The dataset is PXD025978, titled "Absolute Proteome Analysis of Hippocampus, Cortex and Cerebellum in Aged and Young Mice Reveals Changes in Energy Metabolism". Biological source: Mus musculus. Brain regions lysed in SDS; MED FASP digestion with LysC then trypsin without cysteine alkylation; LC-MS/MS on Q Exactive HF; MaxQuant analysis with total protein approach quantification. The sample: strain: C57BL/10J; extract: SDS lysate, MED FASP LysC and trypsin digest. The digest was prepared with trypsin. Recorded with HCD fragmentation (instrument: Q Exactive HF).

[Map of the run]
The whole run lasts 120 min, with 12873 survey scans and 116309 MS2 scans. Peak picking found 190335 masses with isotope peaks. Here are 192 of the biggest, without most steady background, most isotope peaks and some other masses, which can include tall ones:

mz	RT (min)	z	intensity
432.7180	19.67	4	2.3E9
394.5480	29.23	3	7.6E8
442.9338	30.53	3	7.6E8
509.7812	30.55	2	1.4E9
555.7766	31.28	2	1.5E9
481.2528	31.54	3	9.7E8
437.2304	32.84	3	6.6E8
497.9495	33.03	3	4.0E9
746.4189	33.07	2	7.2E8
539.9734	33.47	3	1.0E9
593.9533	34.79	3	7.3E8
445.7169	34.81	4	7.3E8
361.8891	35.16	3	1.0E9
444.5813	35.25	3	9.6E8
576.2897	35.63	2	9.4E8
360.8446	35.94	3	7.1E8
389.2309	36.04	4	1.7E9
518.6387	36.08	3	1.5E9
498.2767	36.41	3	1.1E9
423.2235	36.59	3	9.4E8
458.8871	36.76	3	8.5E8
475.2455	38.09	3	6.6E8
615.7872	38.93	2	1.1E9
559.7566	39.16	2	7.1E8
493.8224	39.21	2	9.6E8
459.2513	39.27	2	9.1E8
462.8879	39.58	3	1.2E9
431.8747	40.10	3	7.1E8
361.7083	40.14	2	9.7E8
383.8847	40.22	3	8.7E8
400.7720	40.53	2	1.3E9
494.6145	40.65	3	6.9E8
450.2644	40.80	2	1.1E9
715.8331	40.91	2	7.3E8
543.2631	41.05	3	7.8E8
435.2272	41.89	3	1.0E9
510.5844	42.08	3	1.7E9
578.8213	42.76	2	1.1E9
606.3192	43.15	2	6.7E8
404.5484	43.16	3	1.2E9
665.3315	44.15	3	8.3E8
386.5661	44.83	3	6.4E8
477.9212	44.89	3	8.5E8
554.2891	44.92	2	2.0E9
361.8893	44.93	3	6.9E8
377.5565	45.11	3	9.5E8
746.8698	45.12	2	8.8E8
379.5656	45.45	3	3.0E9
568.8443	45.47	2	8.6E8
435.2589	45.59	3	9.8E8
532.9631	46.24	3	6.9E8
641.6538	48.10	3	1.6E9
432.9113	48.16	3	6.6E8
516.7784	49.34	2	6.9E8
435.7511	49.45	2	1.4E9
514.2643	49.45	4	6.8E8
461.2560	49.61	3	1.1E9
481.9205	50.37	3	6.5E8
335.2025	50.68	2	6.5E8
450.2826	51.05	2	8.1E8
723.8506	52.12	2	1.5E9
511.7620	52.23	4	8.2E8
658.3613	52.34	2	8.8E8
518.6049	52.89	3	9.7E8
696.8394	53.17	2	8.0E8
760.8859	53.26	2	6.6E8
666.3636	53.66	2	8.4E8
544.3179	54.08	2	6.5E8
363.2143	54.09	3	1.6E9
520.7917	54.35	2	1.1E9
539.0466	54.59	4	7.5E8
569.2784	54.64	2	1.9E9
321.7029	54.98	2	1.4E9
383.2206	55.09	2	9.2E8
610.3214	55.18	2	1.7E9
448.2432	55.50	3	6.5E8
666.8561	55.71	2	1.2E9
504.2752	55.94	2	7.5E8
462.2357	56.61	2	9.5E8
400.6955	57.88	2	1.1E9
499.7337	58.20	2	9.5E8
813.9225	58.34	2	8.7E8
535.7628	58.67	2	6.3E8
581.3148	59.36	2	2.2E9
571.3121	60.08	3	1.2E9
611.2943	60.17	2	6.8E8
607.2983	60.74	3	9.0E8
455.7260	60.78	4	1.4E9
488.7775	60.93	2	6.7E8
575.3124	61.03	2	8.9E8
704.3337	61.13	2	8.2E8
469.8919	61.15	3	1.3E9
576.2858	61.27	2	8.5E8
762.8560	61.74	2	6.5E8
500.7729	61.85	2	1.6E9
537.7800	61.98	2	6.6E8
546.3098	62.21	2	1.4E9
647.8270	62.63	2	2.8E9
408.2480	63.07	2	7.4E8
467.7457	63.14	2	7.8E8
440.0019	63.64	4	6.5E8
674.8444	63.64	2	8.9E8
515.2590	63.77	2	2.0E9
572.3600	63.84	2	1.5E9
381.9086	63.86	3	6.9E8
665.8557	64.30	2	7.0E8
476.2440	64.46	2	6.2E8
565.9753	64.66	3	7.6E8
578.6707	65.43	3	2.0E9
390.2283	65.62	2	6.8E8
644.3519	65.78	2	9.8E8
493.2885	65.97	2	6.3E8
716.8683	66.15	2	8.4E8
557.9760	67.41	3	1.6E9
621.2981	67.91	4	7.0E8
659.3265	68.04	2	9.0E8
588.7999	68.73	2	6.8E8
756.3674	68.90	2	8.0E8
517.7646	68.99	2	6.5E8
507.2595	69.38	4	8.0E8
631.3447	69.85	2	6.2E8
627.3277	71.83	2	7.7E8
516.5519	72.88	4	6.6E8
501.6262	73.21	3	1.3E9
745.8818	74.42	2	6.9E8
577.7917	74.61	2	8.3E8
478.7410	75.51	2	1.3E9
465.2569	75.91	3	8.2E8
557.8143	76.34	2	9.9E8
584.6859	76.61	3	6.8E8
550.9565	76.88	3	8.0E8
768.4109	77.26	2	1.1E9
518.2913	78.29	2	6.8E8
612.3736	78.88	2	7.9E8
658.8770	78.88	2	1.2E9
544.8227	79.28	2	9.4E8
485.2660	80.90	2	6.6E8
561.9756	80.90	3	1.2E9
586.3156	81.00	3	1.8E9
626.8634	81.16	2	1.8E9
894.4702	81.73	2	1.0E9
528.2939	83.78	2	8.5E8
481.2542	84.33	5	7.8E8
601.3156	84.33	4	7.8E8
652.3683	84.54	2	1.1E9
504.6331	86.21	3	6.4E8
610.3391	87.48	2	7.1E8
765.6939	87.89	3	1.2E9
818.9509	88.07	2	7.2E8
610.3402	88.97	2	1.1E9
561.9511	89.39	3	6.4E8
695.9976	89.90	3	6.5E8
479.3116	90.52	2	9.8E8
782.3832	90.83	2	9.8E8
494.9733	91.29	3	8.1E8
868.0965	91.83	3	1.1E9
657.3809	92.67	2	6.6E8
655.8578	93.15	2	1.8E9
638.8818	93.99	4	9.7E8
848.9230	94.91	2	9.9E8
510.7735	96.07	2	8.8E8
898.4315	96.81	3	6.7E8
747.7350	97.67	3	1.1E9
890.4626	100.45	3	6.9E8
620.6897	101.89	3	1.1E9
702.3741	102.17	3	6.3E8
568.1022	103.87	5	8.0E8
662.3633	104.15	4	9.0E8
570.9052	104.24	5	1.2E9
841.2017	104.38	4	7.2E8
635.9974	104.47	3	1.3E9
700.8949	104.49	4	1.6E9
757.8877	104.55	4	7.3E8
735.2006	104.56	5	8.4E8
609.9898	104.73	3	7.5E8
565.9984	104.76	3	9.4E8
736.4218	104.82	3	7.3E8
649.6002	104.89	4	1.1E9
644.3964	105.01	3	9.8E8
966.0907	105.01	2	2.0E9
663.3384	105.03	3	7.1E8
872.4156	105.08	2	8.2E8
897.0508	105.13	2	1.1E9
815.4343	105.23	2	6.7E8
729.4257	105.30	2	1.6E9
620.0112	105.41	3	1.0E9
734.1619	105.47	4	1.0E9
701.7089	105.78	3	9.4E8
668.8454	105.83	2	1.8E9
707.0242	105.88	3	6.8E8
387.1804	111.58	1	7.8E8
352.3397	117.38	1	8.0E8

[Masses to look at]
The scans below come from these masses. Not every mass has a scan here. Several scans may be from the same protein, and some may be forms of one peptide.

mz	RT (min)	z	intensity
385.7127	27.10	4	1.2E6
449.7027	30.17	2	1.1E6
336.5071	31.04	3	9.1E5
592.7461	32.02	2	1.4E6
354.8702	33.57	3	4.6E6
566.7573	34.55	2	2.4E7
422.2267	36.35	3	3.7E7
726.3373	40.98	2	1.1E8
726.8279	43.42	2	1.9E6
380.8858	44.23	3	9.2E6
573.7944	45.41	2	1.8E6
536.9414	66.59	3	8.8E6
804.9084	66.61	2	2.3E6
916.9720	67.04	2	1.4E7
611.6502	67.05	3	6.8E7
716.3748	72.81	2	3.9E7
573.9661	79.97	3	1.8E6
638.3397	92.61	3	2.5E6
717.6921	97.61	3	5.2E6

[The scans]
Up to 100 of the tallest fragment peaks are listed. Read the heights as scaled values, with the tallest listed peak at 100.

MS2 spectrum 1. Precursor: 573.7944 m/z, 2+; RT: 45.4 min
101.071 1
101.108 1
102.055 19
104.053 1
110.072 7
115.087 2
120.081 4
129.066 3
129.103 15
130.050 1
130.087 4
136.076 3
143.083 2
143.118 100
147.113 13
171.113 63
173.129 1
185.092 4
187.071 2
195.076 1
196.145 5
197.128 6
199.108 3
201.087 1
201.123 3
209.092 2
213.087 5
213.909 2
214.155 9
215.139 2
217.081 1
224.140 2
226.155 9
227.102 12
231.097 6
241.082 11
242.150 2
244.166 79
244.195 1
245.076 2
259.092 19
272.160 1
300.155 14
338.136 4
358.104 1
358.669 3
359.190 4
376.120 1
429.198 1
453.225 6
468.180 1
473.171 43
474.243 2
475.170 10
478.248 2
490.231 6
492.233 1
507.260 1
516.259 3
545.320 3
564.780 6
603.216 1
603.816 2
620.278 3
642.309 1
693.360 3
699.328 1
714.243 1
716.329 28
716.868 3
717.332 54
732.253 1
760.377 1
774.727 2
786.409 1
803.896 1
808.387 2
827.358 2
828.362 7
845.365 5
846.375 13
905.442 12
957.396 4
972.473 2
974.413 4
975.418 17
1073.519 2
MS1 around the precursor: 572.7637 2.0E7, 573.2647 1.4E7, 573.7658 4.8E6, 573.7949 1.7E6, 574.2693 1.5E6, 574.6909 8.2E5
Top hit: QLPDSMTVQK
Estimated probability: 90%
Ion assignments:
ion	m/z
y_1	147.113
y_6	693.360
y_7	808.387
y_8	905.442
y_8++	453.225
b_2	242.150
y_1-H2O	129.103
y_1-NH3	130.087
b_2-H2O	224.140
a_1	101.071
a_2	214.155
immonium K	101.108
immonium M	104.053
Another precursor seems to contribute: GLEEPEMDPK (2+, m/z 572.76): b_2 171.113, y_2 244.166, b_3 300.155, y_3 359.190, b_4 429.198, y_4 490.231, y_6 716.329, y_8 974.413

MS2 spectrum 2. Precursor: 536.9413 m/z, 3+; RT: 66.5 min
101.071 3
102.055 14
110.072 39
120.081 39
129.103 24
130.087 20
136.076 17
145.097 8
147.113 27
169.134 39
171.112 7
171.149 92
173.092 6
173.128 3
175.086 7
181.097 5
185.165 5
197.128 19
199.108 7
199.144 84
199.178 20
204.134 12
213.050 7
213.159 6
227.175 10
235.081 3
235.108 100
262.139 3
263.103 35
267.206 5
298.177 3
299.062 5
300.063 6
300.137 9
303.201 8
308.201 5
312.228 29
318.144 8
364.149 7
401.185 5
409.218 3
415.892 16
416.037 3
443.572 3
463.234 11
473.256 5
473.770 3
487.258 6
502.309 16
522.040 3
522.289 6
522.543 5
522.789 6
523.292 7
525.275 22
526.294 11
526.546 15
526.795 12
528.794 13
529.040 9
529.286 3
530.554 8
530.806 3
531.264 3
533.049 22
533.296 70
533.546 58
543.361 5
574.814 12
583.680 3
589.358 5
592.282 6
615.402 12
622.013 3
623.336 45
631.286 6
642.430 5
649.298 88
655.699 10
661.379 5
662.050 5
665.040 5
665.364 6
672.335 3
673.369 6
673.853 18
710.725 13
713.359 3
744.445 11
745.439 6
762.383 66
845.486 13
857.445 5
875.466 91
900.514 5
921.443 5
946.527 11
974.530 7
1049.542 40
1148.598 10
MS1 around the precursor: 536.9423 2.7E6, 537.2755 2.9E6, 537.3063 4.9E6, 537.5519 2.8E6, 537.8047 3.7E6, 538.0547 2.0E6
Top hit: DFTPVCTTELGRAAK
Estimated probability: 99%
Ion assignments:
ion	m/z
y_1	147.113
y_3++	145.097
y_5	502.309
y_6++	308.201
y_8	845.486
y_9	946.527
y_9++	473.770
y_10	1049.542
y_10++	525.275
y_11++	574.814
y_12++	623.336
y_12+++	415.892
y_13++	673.853
b_2	263.103
b_3	364.149
y_1-H2O	129.103
y_1-NH3	130.087
a_2	235.108
parent-NH3+++	531.264
int(TPV)	298.177
int(PVC)	300.137
int(TPVC)	401.185
immonium E	102.055
immonium F	120.081
Another precursor seems to contribute: VVLLGEGCVGK (2+, m/z 537.31): b_2 199.144, y_2 204.134, y_3 303.201, b_3 312.228, y_5 463.234, y_7 649.298, y_8 762.383, y_9 875.466, y_10 974.530

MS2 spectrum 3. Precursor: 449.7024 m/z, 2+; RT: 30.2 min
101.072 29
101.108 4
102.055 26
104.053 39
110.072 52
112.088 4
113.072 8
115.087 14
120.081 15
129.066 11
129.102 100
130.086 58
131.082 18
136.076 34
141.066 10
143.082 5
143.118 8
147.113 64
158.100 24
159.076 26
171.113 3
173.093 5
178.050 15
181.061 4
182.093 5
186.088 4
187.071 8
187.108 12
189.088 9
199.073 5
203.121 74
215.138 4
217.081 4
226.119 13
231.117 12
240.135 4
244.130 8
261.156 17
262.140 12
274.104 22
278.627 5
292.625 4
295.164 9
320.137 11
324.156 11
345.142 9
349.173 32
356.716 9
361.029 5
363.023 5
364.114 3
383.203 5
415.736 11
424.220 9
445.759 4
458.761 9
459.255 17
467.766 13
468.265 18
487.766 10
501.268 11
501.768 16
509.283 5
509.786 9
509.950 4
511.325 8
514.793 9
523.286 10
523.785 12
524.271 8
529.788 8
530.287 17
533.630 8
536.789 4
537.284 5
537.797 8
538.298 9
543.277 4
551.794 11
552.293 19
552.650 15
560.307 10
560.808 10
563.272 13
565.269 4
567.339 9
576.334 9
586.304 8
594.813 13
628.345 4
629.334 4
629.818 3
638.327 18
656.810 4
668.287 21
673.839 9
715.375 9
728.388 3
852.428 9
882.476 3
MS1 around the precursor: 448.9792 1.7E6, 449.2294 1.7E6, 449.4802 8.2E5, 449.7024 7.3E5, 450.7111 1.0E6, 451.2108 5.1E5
Top hit: none found

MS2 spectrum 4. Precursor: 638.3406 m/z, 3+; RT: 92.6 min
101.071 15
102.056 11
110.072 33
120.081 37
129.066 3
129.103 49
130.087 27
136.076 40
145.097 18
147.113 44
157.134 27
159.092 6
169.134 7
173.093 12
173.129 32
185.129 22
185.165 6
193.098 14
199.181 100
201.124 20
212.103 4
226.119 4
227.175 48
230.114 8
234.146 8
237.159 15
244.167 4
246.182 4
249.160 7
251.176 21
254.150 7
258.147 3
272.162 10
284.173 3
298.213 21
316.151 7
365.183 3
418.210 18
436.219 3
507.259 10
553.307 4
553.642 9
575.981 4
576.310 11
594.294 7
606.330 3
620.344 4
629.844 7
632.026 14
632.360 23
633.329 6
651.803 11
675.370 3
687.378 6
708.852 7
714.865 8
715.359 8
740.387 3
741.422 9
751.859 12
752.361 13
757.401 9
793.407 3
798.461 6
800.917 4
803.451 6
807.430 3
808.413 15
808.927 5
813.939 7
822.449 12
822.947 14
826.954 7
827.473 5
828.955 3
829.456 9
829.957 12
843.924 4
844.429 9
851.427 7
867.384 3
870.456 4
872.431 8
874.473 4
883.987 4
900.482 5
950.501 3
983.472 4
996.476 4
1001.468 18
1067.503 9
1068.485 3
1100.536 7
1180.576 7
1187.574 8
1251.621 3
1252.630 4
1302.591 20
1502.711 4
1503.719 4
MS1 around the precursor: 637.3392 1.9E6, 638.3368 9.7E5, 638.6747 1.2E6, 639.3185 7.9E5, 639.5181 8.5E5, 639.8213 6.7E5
Top hit: LIALSIDSVEDHLAW(ox)SK
Estimated probability: 90%
Ion assignments:
ion	m/z
y_1	147.113
y_2	234.146
y_3	436.219
y_4	507.259
y_5	620.344
y_6	757.401
y_7	872.431
y_8	1001.468
y_9	1100.536
y_10	1187.574
y_10++	594.294
y_11	1302.591
y_11++	651.803
y_13	1502.711
y_13++	751.859
y_14++	808.413
y_15++	843.924
b_2	227.175
b_3	298.213
y_1-H2O	129.103
y_1-NH3	130.087
y_3-H2O	418.210
y_6-NH3	740.387
y_8-H2O	983.472
a_2	199.181
int(ALS-H2O)	254.150
int(ALS)	272.162
int(SID)	316.151
immonium E	102.056
immonium H	110.072
immonium W	159.092
y_13++ isotope	752.361
y_13 isotope	1503.719

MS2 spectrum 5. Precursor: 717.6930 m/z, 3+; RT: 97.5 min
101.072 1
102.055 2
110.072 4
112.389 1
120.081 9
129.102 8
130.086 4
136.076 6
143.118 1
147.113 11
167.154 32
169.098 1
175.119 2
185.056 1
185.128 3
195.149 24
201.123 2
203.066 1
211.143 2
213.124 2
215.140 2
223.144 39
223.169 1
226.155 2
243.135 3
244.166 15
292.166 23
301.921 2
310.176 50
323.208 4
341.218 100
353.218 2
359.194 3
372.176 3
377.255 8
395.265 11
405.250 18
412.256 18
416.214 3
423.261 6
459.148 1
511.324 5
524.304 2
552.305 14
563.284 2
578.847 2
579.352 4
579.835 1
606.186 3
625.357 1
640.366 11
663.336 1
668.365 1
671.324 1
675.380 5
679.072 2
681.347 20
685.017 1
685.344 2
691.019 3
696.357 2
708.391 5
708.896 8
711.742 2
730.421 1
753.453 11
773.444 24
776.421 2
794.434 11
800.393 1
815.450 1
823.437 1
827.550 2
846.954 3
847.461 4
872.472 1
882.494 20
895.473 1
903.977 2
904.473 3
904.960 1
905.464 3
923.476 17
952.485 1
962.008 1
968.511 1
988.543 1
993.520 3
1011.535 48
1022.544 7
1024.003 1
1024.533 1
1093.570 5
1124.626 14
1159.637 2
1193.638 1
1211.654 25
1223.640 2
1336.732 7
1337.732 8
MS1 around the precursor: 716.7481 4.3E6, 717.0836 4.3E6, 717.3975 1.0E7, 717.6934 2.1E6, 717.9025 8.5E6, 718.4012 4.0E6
Top hit: DDNNM(ox)PVTARVVFIFGPDK
Estimated probability: 85%
Ion assignments:
ion	m/z
y_1	147.113
y_3	359.194
y_4	416.214
y_5	563.284
y_7	823.437
y_12++	675.380
y_14++	773.444
y_15++	846.954
y_16++	903.977
b_4	459.148
b_5	606.186
y_1-H2O	129.102
y_1-NH3	130.086
y_16-NH3++	895.473
y_17-NH3++	952.485
a_2	203.066
parent-CH4SO+++	696.357
immonium F	120.081
y_15++ isotope	847.461
y_16++ isotope	904.473

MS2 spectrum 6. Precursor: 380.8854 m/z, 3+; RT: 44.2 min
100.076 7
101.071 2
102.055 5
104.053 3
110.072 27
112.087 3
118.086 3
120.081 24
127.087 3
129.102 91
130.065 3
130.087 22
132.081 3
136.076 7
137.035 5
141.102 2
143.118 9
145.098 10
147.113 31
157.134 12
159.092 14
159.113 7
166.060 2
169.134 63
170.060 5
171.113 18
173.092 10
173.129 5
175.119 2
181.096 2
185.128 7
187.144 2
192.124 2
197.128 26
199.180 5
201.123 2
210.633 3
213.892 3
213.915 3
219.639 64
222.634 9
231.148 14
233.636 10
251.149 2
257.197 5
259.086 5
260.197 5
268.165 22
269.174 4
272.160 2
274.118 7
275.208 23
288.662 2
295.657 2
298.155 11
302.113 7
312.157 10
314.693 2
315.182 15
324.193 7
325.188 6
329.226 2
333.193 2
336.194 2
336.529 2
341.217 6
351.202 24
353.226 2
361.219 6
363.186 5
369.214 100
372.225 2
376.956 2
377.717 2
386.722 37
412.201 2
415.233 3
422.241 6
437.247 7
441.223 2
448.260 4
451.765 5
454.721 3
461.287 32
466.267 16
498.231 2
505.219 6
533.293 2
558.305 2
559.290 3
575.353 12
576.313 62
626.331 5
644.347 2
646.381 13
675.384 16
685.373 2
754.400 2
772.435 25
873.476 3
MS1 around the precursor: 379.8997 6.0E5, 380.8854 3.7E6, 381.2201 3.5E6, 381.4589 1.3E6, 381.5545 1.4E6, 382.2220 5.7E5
Top hit: PVATPVDWKK
Estimated probability: 99%
Ion assignments:
ion	m/z
y_1	147.113
y_2	275.208
y_3	461.287
y_3++	231.148
y_4	576.313
y_4++	288.662
y_5	675.384
y_6	772.435
y_6++	386.722
y_7	873.476
y_7++	437.247
b_2	197.128
b_3	268.165
b_4	369.214
b_5	466.267
y_1-H2O	129.102
y_1-NH3	130.087
y_2-H2O	257.197
y_3-NH3++	222.634
y_4-H2O	558.305
y_4-NH3	559.290
y_6-H2O++	377.717
b_4-H2O	351.202
b_5-H2O	448.260
a_2	169.134
a_4	341.217
int(VA-CO)	143.118
int(AT-CO)	145.098
int(VA)	171.113
int(AT)	173.092
int(VAT)	272.160
int(DW-CO)	274.118
int(DW)	302.113
int(PVD)	312.157
int(WK)	315.182
int(PVDW)	498.231
int(PVDWK)	626.331
immonium W	159.092

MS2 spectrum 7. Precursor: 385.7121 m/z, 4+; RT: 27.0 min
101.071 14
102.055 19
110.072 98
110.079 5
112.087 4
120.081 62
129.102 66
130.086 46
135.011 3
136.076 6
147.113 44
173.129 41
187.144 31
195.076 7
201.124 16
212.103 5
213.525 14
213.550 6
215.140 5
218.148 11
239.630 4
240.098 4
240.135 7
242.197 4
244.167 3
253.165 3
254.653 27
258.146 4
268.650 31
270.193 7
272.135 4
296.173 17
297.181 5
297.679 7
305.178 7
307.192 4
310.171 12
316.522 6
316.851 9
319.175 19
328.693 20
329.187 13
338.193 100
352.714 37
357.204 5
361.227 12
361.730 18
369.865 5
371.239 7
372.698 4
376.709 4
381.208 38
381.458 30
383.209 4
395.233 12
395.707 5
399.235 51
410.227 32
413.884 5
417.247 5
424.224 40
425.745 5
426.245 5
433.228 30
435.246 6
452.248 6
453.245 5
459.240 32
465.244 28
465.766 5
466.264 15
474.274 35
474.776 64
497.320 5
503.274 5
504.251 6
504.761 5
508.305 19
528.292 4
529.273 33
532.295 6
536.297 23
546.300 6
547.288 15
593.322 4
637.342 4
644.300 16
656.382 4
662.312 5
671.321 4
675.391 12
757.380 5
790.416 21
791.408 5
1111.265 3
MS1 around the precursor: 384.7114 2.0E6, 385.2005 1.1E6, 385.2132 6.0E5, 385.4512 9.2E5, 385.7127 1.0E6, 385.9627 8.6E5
Top hit: RIEHTIDLRSGDK
Estimated probability: 99%
Ion assignments:
ion	m/z
y_1	147.113
y_6++	338.193
y_7	790.416
y_7++	395.707
y_8++	452.248
y_10+++	381.208
y_11+++	424.224
b_2	270.193
b_3	399.235
b_4	536.297
b_4++	268.650
b_5	637.342
b_5++	319.175
b_7++	433.228
b_12+++	465.244
y_1-H2O	129.102
y_1-NH3	130.086
y_6-H2O++	329.187
b_2-NH3	253.165
b_5-H2O++	310.171
a_2	242.197
a_3	371.239
parent-NH3++++	381.458
int(TI-CO)	187.144
int(TI)	215.140
immonium E	102.055
immonium H	110.072
immonium R-NH3	112.087

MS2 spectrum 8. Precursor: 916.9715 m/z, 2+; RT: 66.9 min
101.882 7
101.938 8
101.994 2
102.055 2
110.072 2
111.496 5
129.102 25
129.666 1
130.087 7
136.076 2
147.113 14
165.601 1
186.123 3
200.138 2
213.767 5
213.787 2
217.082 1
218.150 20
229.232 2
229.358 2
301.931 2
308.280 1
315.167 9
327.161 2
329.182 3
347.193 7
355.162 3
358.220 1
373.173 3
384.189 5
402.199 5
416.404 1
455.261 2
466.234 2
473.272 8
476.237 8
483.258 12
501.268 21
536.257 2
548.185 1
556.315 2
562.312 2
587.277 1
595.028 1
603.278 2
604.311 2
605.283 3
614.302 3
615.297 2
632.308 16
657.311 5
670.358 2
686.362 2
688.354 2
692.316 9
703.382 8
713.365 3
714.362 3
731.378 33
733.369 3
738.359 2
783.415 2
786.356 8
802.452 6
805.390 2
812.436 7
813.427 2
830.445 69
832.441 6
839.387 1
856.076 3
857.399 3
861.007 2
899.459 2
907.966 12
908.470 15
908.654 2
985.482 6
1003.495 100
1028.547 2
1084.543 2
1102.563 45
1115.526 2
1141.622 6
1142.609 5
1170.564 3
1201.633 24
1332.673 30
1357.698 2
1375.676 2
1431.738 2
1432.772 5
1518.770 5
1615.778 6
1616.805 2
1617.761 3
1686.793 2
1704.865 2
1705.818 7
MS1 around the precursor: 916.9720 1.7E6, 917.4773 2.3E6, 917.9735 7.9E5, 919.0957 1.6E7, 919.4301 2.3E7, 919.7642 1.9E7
Top hit: KGESVMVVPTLSEEEAK
Estimated probability: 99%
Ion assignments:
ion	m/z
y_1	147.113
y_2	218.150
y_3	347.193
y_4	476.237
y_5	605.283
y_6	692.316
y_7	805.390
y_9	1003.495
y_10	1102.563
y_11	1201.633
y_12	1332.673
y_13	1431.738
y_14	1518.770
b_2	186.123
b_3	315.167
b_4	402.199
b_5	501.268
b_6	632.308
b_7	731.378
b_8	830.445
b_10	1028.547
b_11	1141.622
b_13	1357.698
b_15	1615.778
y_1-H2O	129.102
y_1-NH3	130.087
y_2-H2O	200.138
y_3-H2O	329.182
y_9-H2O	985.482
y_10-H2O	1084.543
b_4-H2O	384.189
b_5-H2O	483.258
b_6-H2O	614.302
b_7-H2O	713.365
b_8-H2O	812.436
b_8-NH3	813.427
b_11-H2O++	562.312
b_13-H2O++	670.358
a_5	473.272
a_6	604.311
a_7	703.382
a_8	802.452
parent-H2O++	907.966
parent-NH3++	908.470
int(ES)	217.082
int(GESV)	373.173
int(PTLSEE)	657.311
immonium E	102.055

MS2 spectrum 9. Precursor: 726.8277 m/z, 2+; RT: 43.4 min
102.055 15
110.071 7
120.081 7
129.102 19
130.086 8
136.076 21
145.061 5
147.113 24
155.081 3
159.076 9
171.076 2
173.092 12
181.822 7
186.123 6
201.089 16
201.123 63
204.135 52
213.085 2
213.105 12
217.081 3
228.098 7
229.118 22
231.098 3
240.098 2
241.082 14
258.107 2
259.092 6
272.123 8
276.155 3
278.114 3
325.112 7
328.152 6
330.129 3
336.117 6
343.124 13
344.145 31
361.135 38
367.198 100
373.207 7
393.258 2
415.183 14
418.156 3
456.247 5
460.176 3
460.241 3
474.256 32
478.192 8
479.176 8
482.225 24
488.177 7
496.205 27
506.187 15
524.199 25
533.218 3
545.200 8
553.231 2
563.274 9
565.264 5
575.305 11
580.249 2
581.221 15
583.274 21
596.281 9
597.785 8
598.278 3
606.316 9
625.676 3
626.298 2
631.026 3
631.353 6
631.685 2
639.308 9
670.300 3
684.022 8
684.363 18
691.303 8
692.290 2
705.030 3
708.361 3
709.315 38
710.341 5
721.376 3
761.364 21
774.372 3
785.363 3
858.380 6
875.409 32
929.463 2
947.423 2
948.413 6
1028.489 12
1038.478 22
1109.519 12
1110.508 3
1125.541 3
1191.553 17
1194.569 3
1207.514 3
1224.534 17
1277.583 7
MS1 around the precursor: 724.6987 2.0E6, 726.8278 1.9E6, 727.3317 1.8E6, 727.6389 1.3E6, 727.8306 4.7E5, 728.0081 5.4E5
Top hit: DIN(deam)AYNGETPTEK
Estimated probability: 99%
Ion assignments:
ion	m/z
y_1	147.113
y_2	276.155
y_4	474.256
y_5	575.305
y_7	761.364
y_8	875.409
y_9	1038.478
y_10	1109.519
y_11	1224.534
b_2	229.118
b_3	344.145
b_4	415.183
b_6	692.290
y_1-H2O	129.102
y_1-NH3	130.086
y_4-H2O	456.247
y_8-NH3	858.380
y_11-NH3	1207.514
a_2	201.123
int(ETP)	328.152
immonium E	102.055
immonium Y	136.076

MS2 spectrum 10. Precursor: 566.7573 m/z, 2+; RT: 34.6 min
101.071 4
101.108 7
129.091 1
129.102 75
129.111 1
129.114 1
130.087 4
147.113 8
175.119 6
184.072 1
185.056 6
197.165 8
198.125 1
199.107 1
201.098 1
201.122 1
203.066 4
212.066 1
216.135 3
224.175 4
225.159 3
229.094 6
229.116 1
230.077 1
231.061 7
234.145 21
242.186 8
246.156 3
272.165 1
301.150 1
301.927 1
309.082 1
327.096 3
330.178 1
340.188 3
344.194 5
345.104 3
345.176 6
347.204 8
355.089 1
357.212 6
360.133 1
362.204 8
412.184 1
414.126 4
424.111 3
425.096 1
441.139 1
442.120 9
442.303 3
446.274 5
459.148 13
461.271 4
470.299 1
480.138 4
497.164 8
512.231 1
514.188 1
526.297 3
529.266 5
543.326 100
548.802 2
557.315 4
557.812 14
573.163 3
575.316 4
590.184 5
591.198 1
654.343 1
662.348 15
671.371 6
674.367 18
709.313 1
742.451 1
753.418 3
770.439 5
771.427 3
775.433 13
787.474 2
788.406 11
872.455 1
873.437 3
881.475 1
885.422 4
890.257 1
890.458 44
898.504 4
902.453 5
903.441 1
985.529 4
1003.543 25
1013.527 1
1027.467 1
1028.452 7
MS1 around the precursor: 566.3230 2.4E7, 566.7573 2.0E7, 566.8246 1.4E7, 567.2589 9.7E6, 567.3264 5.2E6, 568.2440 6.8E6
Top hit: DDNNMPVTAR
Estimated probability: 99%
Ion assignments:
ion	m/z
y_1	175.119
y_2	246.156
y_3	347.204
y_4	446.274
y_5	543.326
y_5++	272.165
y_6	674.367
y_7	788.406
y_8	902.453
b_2	231.061
b_3	345.104
b_4	459.148
b_5	590.184
y_3-NH3	330.178
y_5-NH3	526.297
y_8-NH3	885.422
b_3-H2O	327.096
b_4-H2O	441.139
b_4-NH3	442.120
b_5-NH3	573.163
a_2	203.066
int(NNM)	360.133
immonium R	129.114
Another precursor seems to contribute: KLDLSNVQSK (2+, m/z 566.32): y_1 147.113, y_2 234.145, b_2 242.186, b_3 357.212, y_3 362.204, y_4 461.271, b_4 470.299, y_5 575.316, y_6 662.348, b_6 671.371, b_7 770.439, y_7 775.433, y_8 890.458, b_8 898.504, b_9 985.529, y_9 1003.543

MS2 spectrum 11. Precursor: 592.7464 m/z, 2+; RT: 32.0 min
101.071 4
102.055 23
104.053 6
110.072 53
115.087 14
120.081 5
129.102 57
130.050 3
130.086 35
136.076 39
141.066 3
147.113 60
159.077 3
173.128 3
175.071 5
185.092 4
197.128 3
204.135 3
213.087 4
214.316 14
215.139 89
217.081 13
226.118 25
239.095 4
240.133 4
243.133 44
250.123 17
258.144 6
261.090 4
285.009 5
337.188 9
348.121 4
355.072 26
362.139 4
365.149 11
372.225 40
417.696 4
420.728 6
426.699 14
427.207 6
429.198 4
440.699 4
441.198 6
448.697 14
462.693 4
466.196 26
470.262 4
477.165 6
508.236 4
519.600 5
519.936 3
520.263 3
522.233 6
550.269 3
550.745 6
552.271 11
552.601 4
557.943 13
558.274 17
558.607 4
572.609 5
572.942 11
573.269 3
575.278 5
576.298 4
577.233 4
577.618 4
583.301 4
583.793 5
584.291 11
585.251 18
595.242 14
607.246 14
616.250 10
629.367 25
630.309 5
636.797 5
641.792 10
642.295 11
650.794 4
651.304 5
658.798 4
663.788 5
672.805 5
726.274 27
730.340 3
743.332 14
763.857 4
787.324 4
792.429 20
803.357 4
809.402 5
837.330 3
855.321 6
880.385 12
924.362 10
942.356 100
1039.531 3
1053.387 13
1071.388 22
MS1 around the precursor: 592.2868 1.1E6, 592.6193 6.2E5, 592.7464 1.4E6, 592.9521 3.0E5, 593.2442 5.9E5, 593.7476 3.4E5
Top hit: LESEMETDCK
Estimated probability: 99%
Ion assignments:
ion	m/z
y_1	147.113
y_2	250.123
y_3	365.149
y_4	466.196
y_5	595.242
y_6	726.274
y_7	855.321
y_8	942.356
y_9	1071.388
b_2	243.133
y_1-H2O	129.102
y_1-NH3	130.086
y_3-NH3	348.121
y_5-H2O	577.233
y_9-H2O	1053.387
b_4-H2O	441.198
a_2	215.139
int(MET)	362.139
int(ESEM)	477.165
immonium E	102.055
immonium M	104.053

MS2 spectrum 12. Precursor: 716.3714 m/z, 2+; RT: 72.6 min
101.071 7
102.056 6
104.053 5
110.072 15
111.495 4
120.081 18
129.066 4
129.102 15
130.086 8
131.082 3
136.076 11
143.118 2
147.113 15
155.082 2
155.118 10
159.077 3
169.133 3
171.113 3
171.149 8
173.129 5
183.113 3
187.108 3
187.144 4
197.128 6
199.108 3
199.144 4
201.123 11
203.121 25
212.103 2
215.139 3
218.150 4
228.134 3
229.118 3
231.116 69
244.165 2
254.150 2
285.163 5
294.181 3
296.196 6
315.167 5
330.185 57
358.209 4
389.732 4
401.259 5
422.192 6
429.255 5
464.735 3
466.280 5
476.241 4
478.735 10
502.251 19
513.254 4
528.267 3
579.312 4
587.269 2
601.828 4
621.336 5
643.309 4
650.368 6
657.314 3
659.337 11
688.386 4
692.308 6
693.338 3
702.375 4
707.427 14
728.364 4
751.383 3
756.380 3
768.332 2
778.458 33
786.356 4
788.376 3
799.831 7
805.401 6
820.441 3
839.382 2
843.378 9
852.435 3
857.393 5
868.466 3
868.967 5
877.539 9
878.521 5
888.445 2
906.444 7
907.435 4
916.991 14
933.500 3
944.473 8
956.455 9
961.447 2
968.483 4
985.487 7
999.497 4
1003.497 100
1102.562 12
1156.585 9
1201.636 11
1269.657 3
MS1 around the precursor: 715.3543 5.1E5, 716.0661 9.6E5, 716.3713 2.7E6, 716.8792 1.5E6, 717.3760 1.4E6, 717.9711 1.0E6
Against scan 8, the neutral mass is about 401.20 Da lighter. Shared peaks include that scan's y_1, y_2, y_4, y_6, y_7, y_9, y_10 and y_11. Moved by the same mass: that scan's b_7 to 330.185 (b_3 here), b_8 to 429.255 (b_4 here).
Top hit: VMVVPTLSEEEAK
Estimated probability: 99%
Ion assignments:
ion	m/z
y_1	147.113
y_2	218.150
y_4	476.241
y_6	692.308
y_7	805.401
y_8	906.444
y_9	1003.497
y_9++	502.251
y_10	1102.562
y_11	1201.636
b_2	231.116
b_3	330.185
b_4	429.255
y_1-H2O	129.102
y_1-NH3	130.086
y_2-NH3	201.123
y_5-H2O	587.269
y_7-NH3	788.376
y_9-H2O	985.487
a_2	203.121
a_4	401.259
int(VP-CO)	169.133
int(PT-CO)	171.113
int(VV-CO)	171.149
int(TL-CO)	187.144
int(VP)	197.128
int(PT)	199.108
int(VV)	199.144
int(TL)	215.139
int(VVP)	296.196
int(PTLSE)	528.267
int(PTLSEE)	657.314
immonium E	102.056
immonium M	104.053

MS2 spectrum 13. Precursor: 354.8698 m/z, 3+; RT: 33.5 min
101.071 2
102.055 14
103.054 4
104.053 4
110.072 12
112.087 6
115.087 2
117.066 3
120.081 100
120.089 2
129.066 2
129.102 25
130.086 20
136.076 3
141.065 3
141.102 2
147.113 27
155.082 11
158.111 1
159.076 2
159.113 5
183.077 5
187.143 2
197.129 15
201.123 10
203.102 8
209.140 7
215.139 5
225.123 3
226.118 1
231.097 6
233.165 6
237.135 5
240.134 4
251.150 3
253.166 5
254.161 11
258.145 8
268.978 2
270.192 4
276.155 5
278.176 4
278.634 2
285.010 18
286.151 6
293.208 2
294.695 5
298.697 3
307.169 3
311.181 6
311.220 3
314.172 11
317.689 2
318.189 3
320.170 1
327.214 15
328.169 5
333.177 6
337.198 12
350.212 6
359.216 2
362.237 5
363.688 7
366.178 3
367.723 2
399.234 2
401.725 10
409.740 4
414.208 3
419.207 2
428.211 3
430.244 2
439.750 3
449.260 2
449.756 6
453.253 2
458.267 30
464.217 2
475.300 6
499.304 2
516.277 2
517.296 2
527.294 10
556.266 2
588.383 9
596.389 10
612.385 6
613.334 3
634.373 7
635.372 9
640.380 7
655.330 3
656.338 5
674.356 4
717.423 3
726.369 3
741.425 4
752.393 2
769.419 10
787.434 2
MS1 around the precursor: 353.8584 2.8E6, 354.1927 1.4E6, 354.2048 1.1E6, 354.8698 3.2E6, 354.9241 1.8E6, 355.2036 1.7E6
Top hit: FLREQIEK
Estimated probability: 99%
Ion assignments:
ion	m/z
y_1	147.113
y_2	276.155
y_4	517.296
y_6++	401.725
y_7++	458.267
b_5	674.356
y_1-H2O	129.102
y_1-NH3	130.086
y_2-H2O	258.145
y_7-H2O++	449.260
y_7-NH3++	449.756
a_2	233.165
int(LRE)	399.234
int(REQ)	414.208
int(LREQ)	527.294
immonium Q	101.071
immonium E	102.055
immonium R-NH3	112.087
immonium F	120.081

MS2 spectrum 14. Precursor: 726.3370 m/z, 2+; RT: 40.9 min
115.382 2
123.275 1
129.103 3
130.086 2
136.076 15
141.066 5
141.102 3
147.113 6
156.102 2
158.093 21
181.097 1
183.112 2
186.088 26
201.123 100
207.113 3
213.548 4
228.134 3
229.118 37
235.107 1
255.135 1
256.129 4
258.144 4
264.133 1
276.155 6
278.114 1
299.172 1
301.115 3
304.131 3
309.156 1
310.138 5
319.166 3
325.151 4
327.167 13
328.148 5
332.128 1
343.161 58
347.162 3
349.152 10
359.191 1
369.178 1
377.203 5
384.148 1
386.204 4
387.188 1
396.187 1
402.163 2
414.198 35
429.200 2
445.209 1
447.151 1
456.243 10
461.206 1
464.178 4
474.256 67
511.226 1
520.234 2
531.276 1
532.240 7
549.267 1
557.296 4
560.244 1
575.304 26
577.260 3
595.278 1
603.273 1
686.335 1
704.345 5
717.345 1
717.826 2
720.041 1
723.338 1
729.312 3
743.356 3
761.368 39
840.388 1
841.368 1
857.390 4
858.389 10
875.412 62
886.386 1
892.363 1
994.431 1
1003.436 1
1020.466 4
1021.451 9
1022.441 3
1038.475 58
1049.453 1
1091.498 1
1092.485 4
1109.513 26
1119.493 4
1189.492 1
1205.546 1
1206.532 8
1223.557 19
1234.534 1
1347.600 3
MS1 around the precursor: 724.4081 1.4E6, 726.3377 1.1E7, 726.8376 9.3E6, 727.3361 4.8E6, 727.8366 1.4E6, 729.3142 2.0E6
Compared with scan 9, the neutral mass is about 0.98 Da lighter. The peaks in common include scan 9's y_1, y_2, y_4, y_5, y_7, y_8, y_9 and y_10. Moved by the same mass: scan 9's b_3 to 343.161, b_4 to 414.198, y_11 to 1223.557.
Top hit: DINAYNGETPTEK
Estimated probability: 99%
Ion assignments:
ion	m/z
y_1	147.113
y_2	276.155
y_3	377.203
y_4	474.256
y_5	575.304
y_6	704.345
y_7	761.368
y_8	875.412
y_9	1038.475
y_10	1109.513
y_11	1223.557
b_2	229.118
b_3	343.161
b_4	414.198
b_5	577.260
y_1-H2O	129.103
y_1-NH3	130.086
y_2-H2O	258.144
y_3-H2O	359.191
y_4-H2O	456.243
y_5-H2O	557.296
y_6-H2O	686.335
y_7-H2O	743.356
y_8-NH3	858.389
y_8-H2O++	429.200
y_9-H2O	1020.466
y_9-NH3	1021.451
y_9-NH3++	511.226
y_10-H2O	1091.498
y_10-NH3	1092.485
y_11-H2O	1205.546
y_11-NH3	1206.532
y_11-H2O++	603.273
b_3-H2O	325.151
b_4-H2O	396.187
a_2	201.123
a_4	386.204
a_5	549.267
parent-NH3++	717.826
int(NA-CO)	158.093
int(NA)	186.088
int(AY-CO)	207.113
int(IN)	228.134
int(AY)	235.107
int(YN)	278.114
int(INA)	299.172
int(NGE)	301.115
int(ETP-H2O)	310.138
int(ETP)	328.148
int(NAY)	349.152
int(NGET)	402.163
int(YNGE)	464.178
immonium Y	136.076

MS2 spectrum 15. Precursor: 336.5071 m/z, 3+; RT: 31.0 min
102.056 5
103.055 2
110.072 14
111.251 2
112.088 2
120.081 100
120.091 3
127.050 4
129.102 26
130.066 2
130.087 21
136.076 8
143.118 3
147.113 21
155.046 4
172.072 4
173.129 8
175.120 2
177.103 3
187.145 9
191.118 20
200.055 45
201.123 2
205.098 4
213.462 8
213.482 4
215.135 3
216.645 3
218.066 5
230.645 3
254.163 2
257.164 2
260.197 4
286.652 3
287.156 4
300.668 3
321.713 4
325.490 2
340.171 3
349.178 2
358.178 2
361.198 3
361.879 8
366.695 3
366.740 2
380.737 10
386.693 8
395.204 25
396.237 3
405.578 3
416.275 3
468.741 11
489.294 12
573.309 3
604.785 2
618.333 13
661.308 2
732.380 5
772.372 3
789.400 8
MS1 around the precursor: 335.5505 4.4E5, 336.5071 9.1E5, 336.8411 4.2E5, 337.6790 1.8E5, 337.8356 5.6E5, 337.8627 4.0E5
Top hit: AFGNEWRK
Estimated probability: 99%
Ion assignments:
ion	m/z
y_1	147.113
y_3	489.294
y_4	618.333
y_5	732.380
y_5++	366.695
y_6	789.400
y_6++	395.204
y_7++	468.741
y_1-H2O	129.102
y_1-NH3	130.087
y_4-H2O++	300.668
y_5-NH3++	358.178
y_6-NH3	772.372
y_6-NH3++	386.693
a_2	191.118
int(GN)	172.072
int(FG-CO)	177.103
int(FG)	205.098
immonium E	102.056
immonium R-NH3	112.088
immonium F	120.081

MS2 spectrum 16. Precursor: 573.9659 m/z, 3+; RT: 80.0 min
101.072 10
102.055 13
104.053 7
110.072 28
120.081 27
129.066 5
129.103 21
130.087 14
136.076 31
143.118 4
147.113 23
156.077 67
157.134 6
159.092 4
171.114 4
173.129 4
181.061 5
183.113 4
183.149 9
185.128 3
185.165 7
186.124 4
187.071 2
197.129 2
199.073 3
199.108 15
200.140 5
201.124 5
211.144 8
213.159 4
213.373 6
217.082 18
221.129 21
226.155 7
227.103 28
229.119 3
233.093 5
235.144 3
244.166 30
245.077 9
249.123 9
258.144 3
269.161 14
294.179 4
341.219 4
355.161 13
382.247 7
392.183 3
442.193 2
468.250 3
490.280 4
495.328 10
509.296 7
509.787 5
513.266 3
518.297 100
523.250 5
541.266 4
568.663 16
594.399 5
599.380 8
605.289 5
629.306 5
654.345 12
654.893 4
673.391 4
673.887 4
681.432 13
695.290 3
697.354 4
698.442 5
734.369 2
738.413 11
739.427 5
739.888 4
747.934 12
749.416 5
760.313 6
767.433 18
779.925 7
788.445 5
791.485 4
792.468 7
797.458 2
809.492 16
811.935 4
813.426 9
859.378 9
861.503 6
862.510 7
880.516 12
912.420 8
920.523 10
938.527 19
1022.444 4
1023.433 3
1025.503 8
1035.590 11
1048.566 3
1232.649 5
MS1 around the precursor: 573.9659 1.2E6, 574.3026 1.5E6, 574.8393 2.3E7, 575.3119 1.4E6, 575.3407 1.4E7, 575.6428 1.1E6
Top hit: DEEERTVYVELLPK
Estimated probability: 99%
Ion assignments:
ion	m/z
y_1	147.113
y_2	244.166
y_5	599.380
y_6	698.442
y_7	861.503
y_11++	673.887
y_12++	738.413
b_2	245.077
b_6	760.313
b_7	859.378
b_8	1022.444
y_1-H2O	129.103
y_1-NH3	130.087
y_2-H2O	226.155
y_6-NH3++	341.219
a_2	217.082
immonium E	102.055
immonium Y	136.076

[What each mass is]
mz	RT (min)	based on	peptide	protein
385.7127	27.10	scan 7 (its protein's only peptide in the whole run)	RIEHTIDLRSGDK	Adcy8 (rests on one peptide)
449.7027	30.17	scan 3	unknown	-
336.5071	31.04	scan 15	AFGNEWRK	Tbce
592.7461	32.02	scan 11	LESEMETDCK	Larp7
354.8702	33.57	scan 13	FLREQIEK	Larp7
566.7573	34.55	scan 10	DDNNMPVTAR	Prdx6
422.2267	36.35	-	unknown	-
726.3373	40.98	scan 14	DINAYNGETPTEK	Prdx6
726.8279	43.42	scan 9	DIN(deam)AYNGETPTEK	Prdx6
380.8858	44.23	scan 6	PVATPVDWKK	Prdx6
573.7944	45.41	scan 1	QLPDSMTVQK	Tbce
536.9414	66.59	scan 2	DFTPVCTTELGRAAK	Prdx6
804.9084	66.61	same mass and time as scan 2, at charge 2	DFTPVCTTELGRAAK	Prdx6
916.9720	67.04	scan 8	KGESVMVVPTLSEEEAK	Prdx6
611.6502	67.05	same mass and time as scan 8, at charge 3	KGESVMVVPTLSEEEAK	Prdx6
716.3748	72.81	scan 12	VMVVPTLSEEEAK	Prdx6
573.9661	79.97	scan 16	DEEERTVYVELLPK	Larp7
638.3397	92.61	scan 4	LIALSIDSVEDHLAW(ox)SK	Prdx6
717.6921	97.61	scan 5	DDNNM(ox)PVTARVVFIFGPDK	Prdx6

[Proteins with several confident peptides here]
- Scans 1 and 15: 2 peptides of Tubulin-specific chaperone E (Tbce, Q8CIV8). These scans cover residues 385-392 and 461-470 of its 524 residues.
- Scans 2, 4, 5, 6, 8, 9, 10, 12 and 14: 8 peptides of Peroxiredoxin-6 (Prdx6, O08709). These scans cover residues 42-56, 68-97, 123-141 and 174-199 of its 224 residues.
- Scans 11, 13 and 16: 3 peptides of La-related protein 7 (Larp7, Q05CL8). These scans cover residues 50-57, 115-128 and 407-416 of its 570 residues.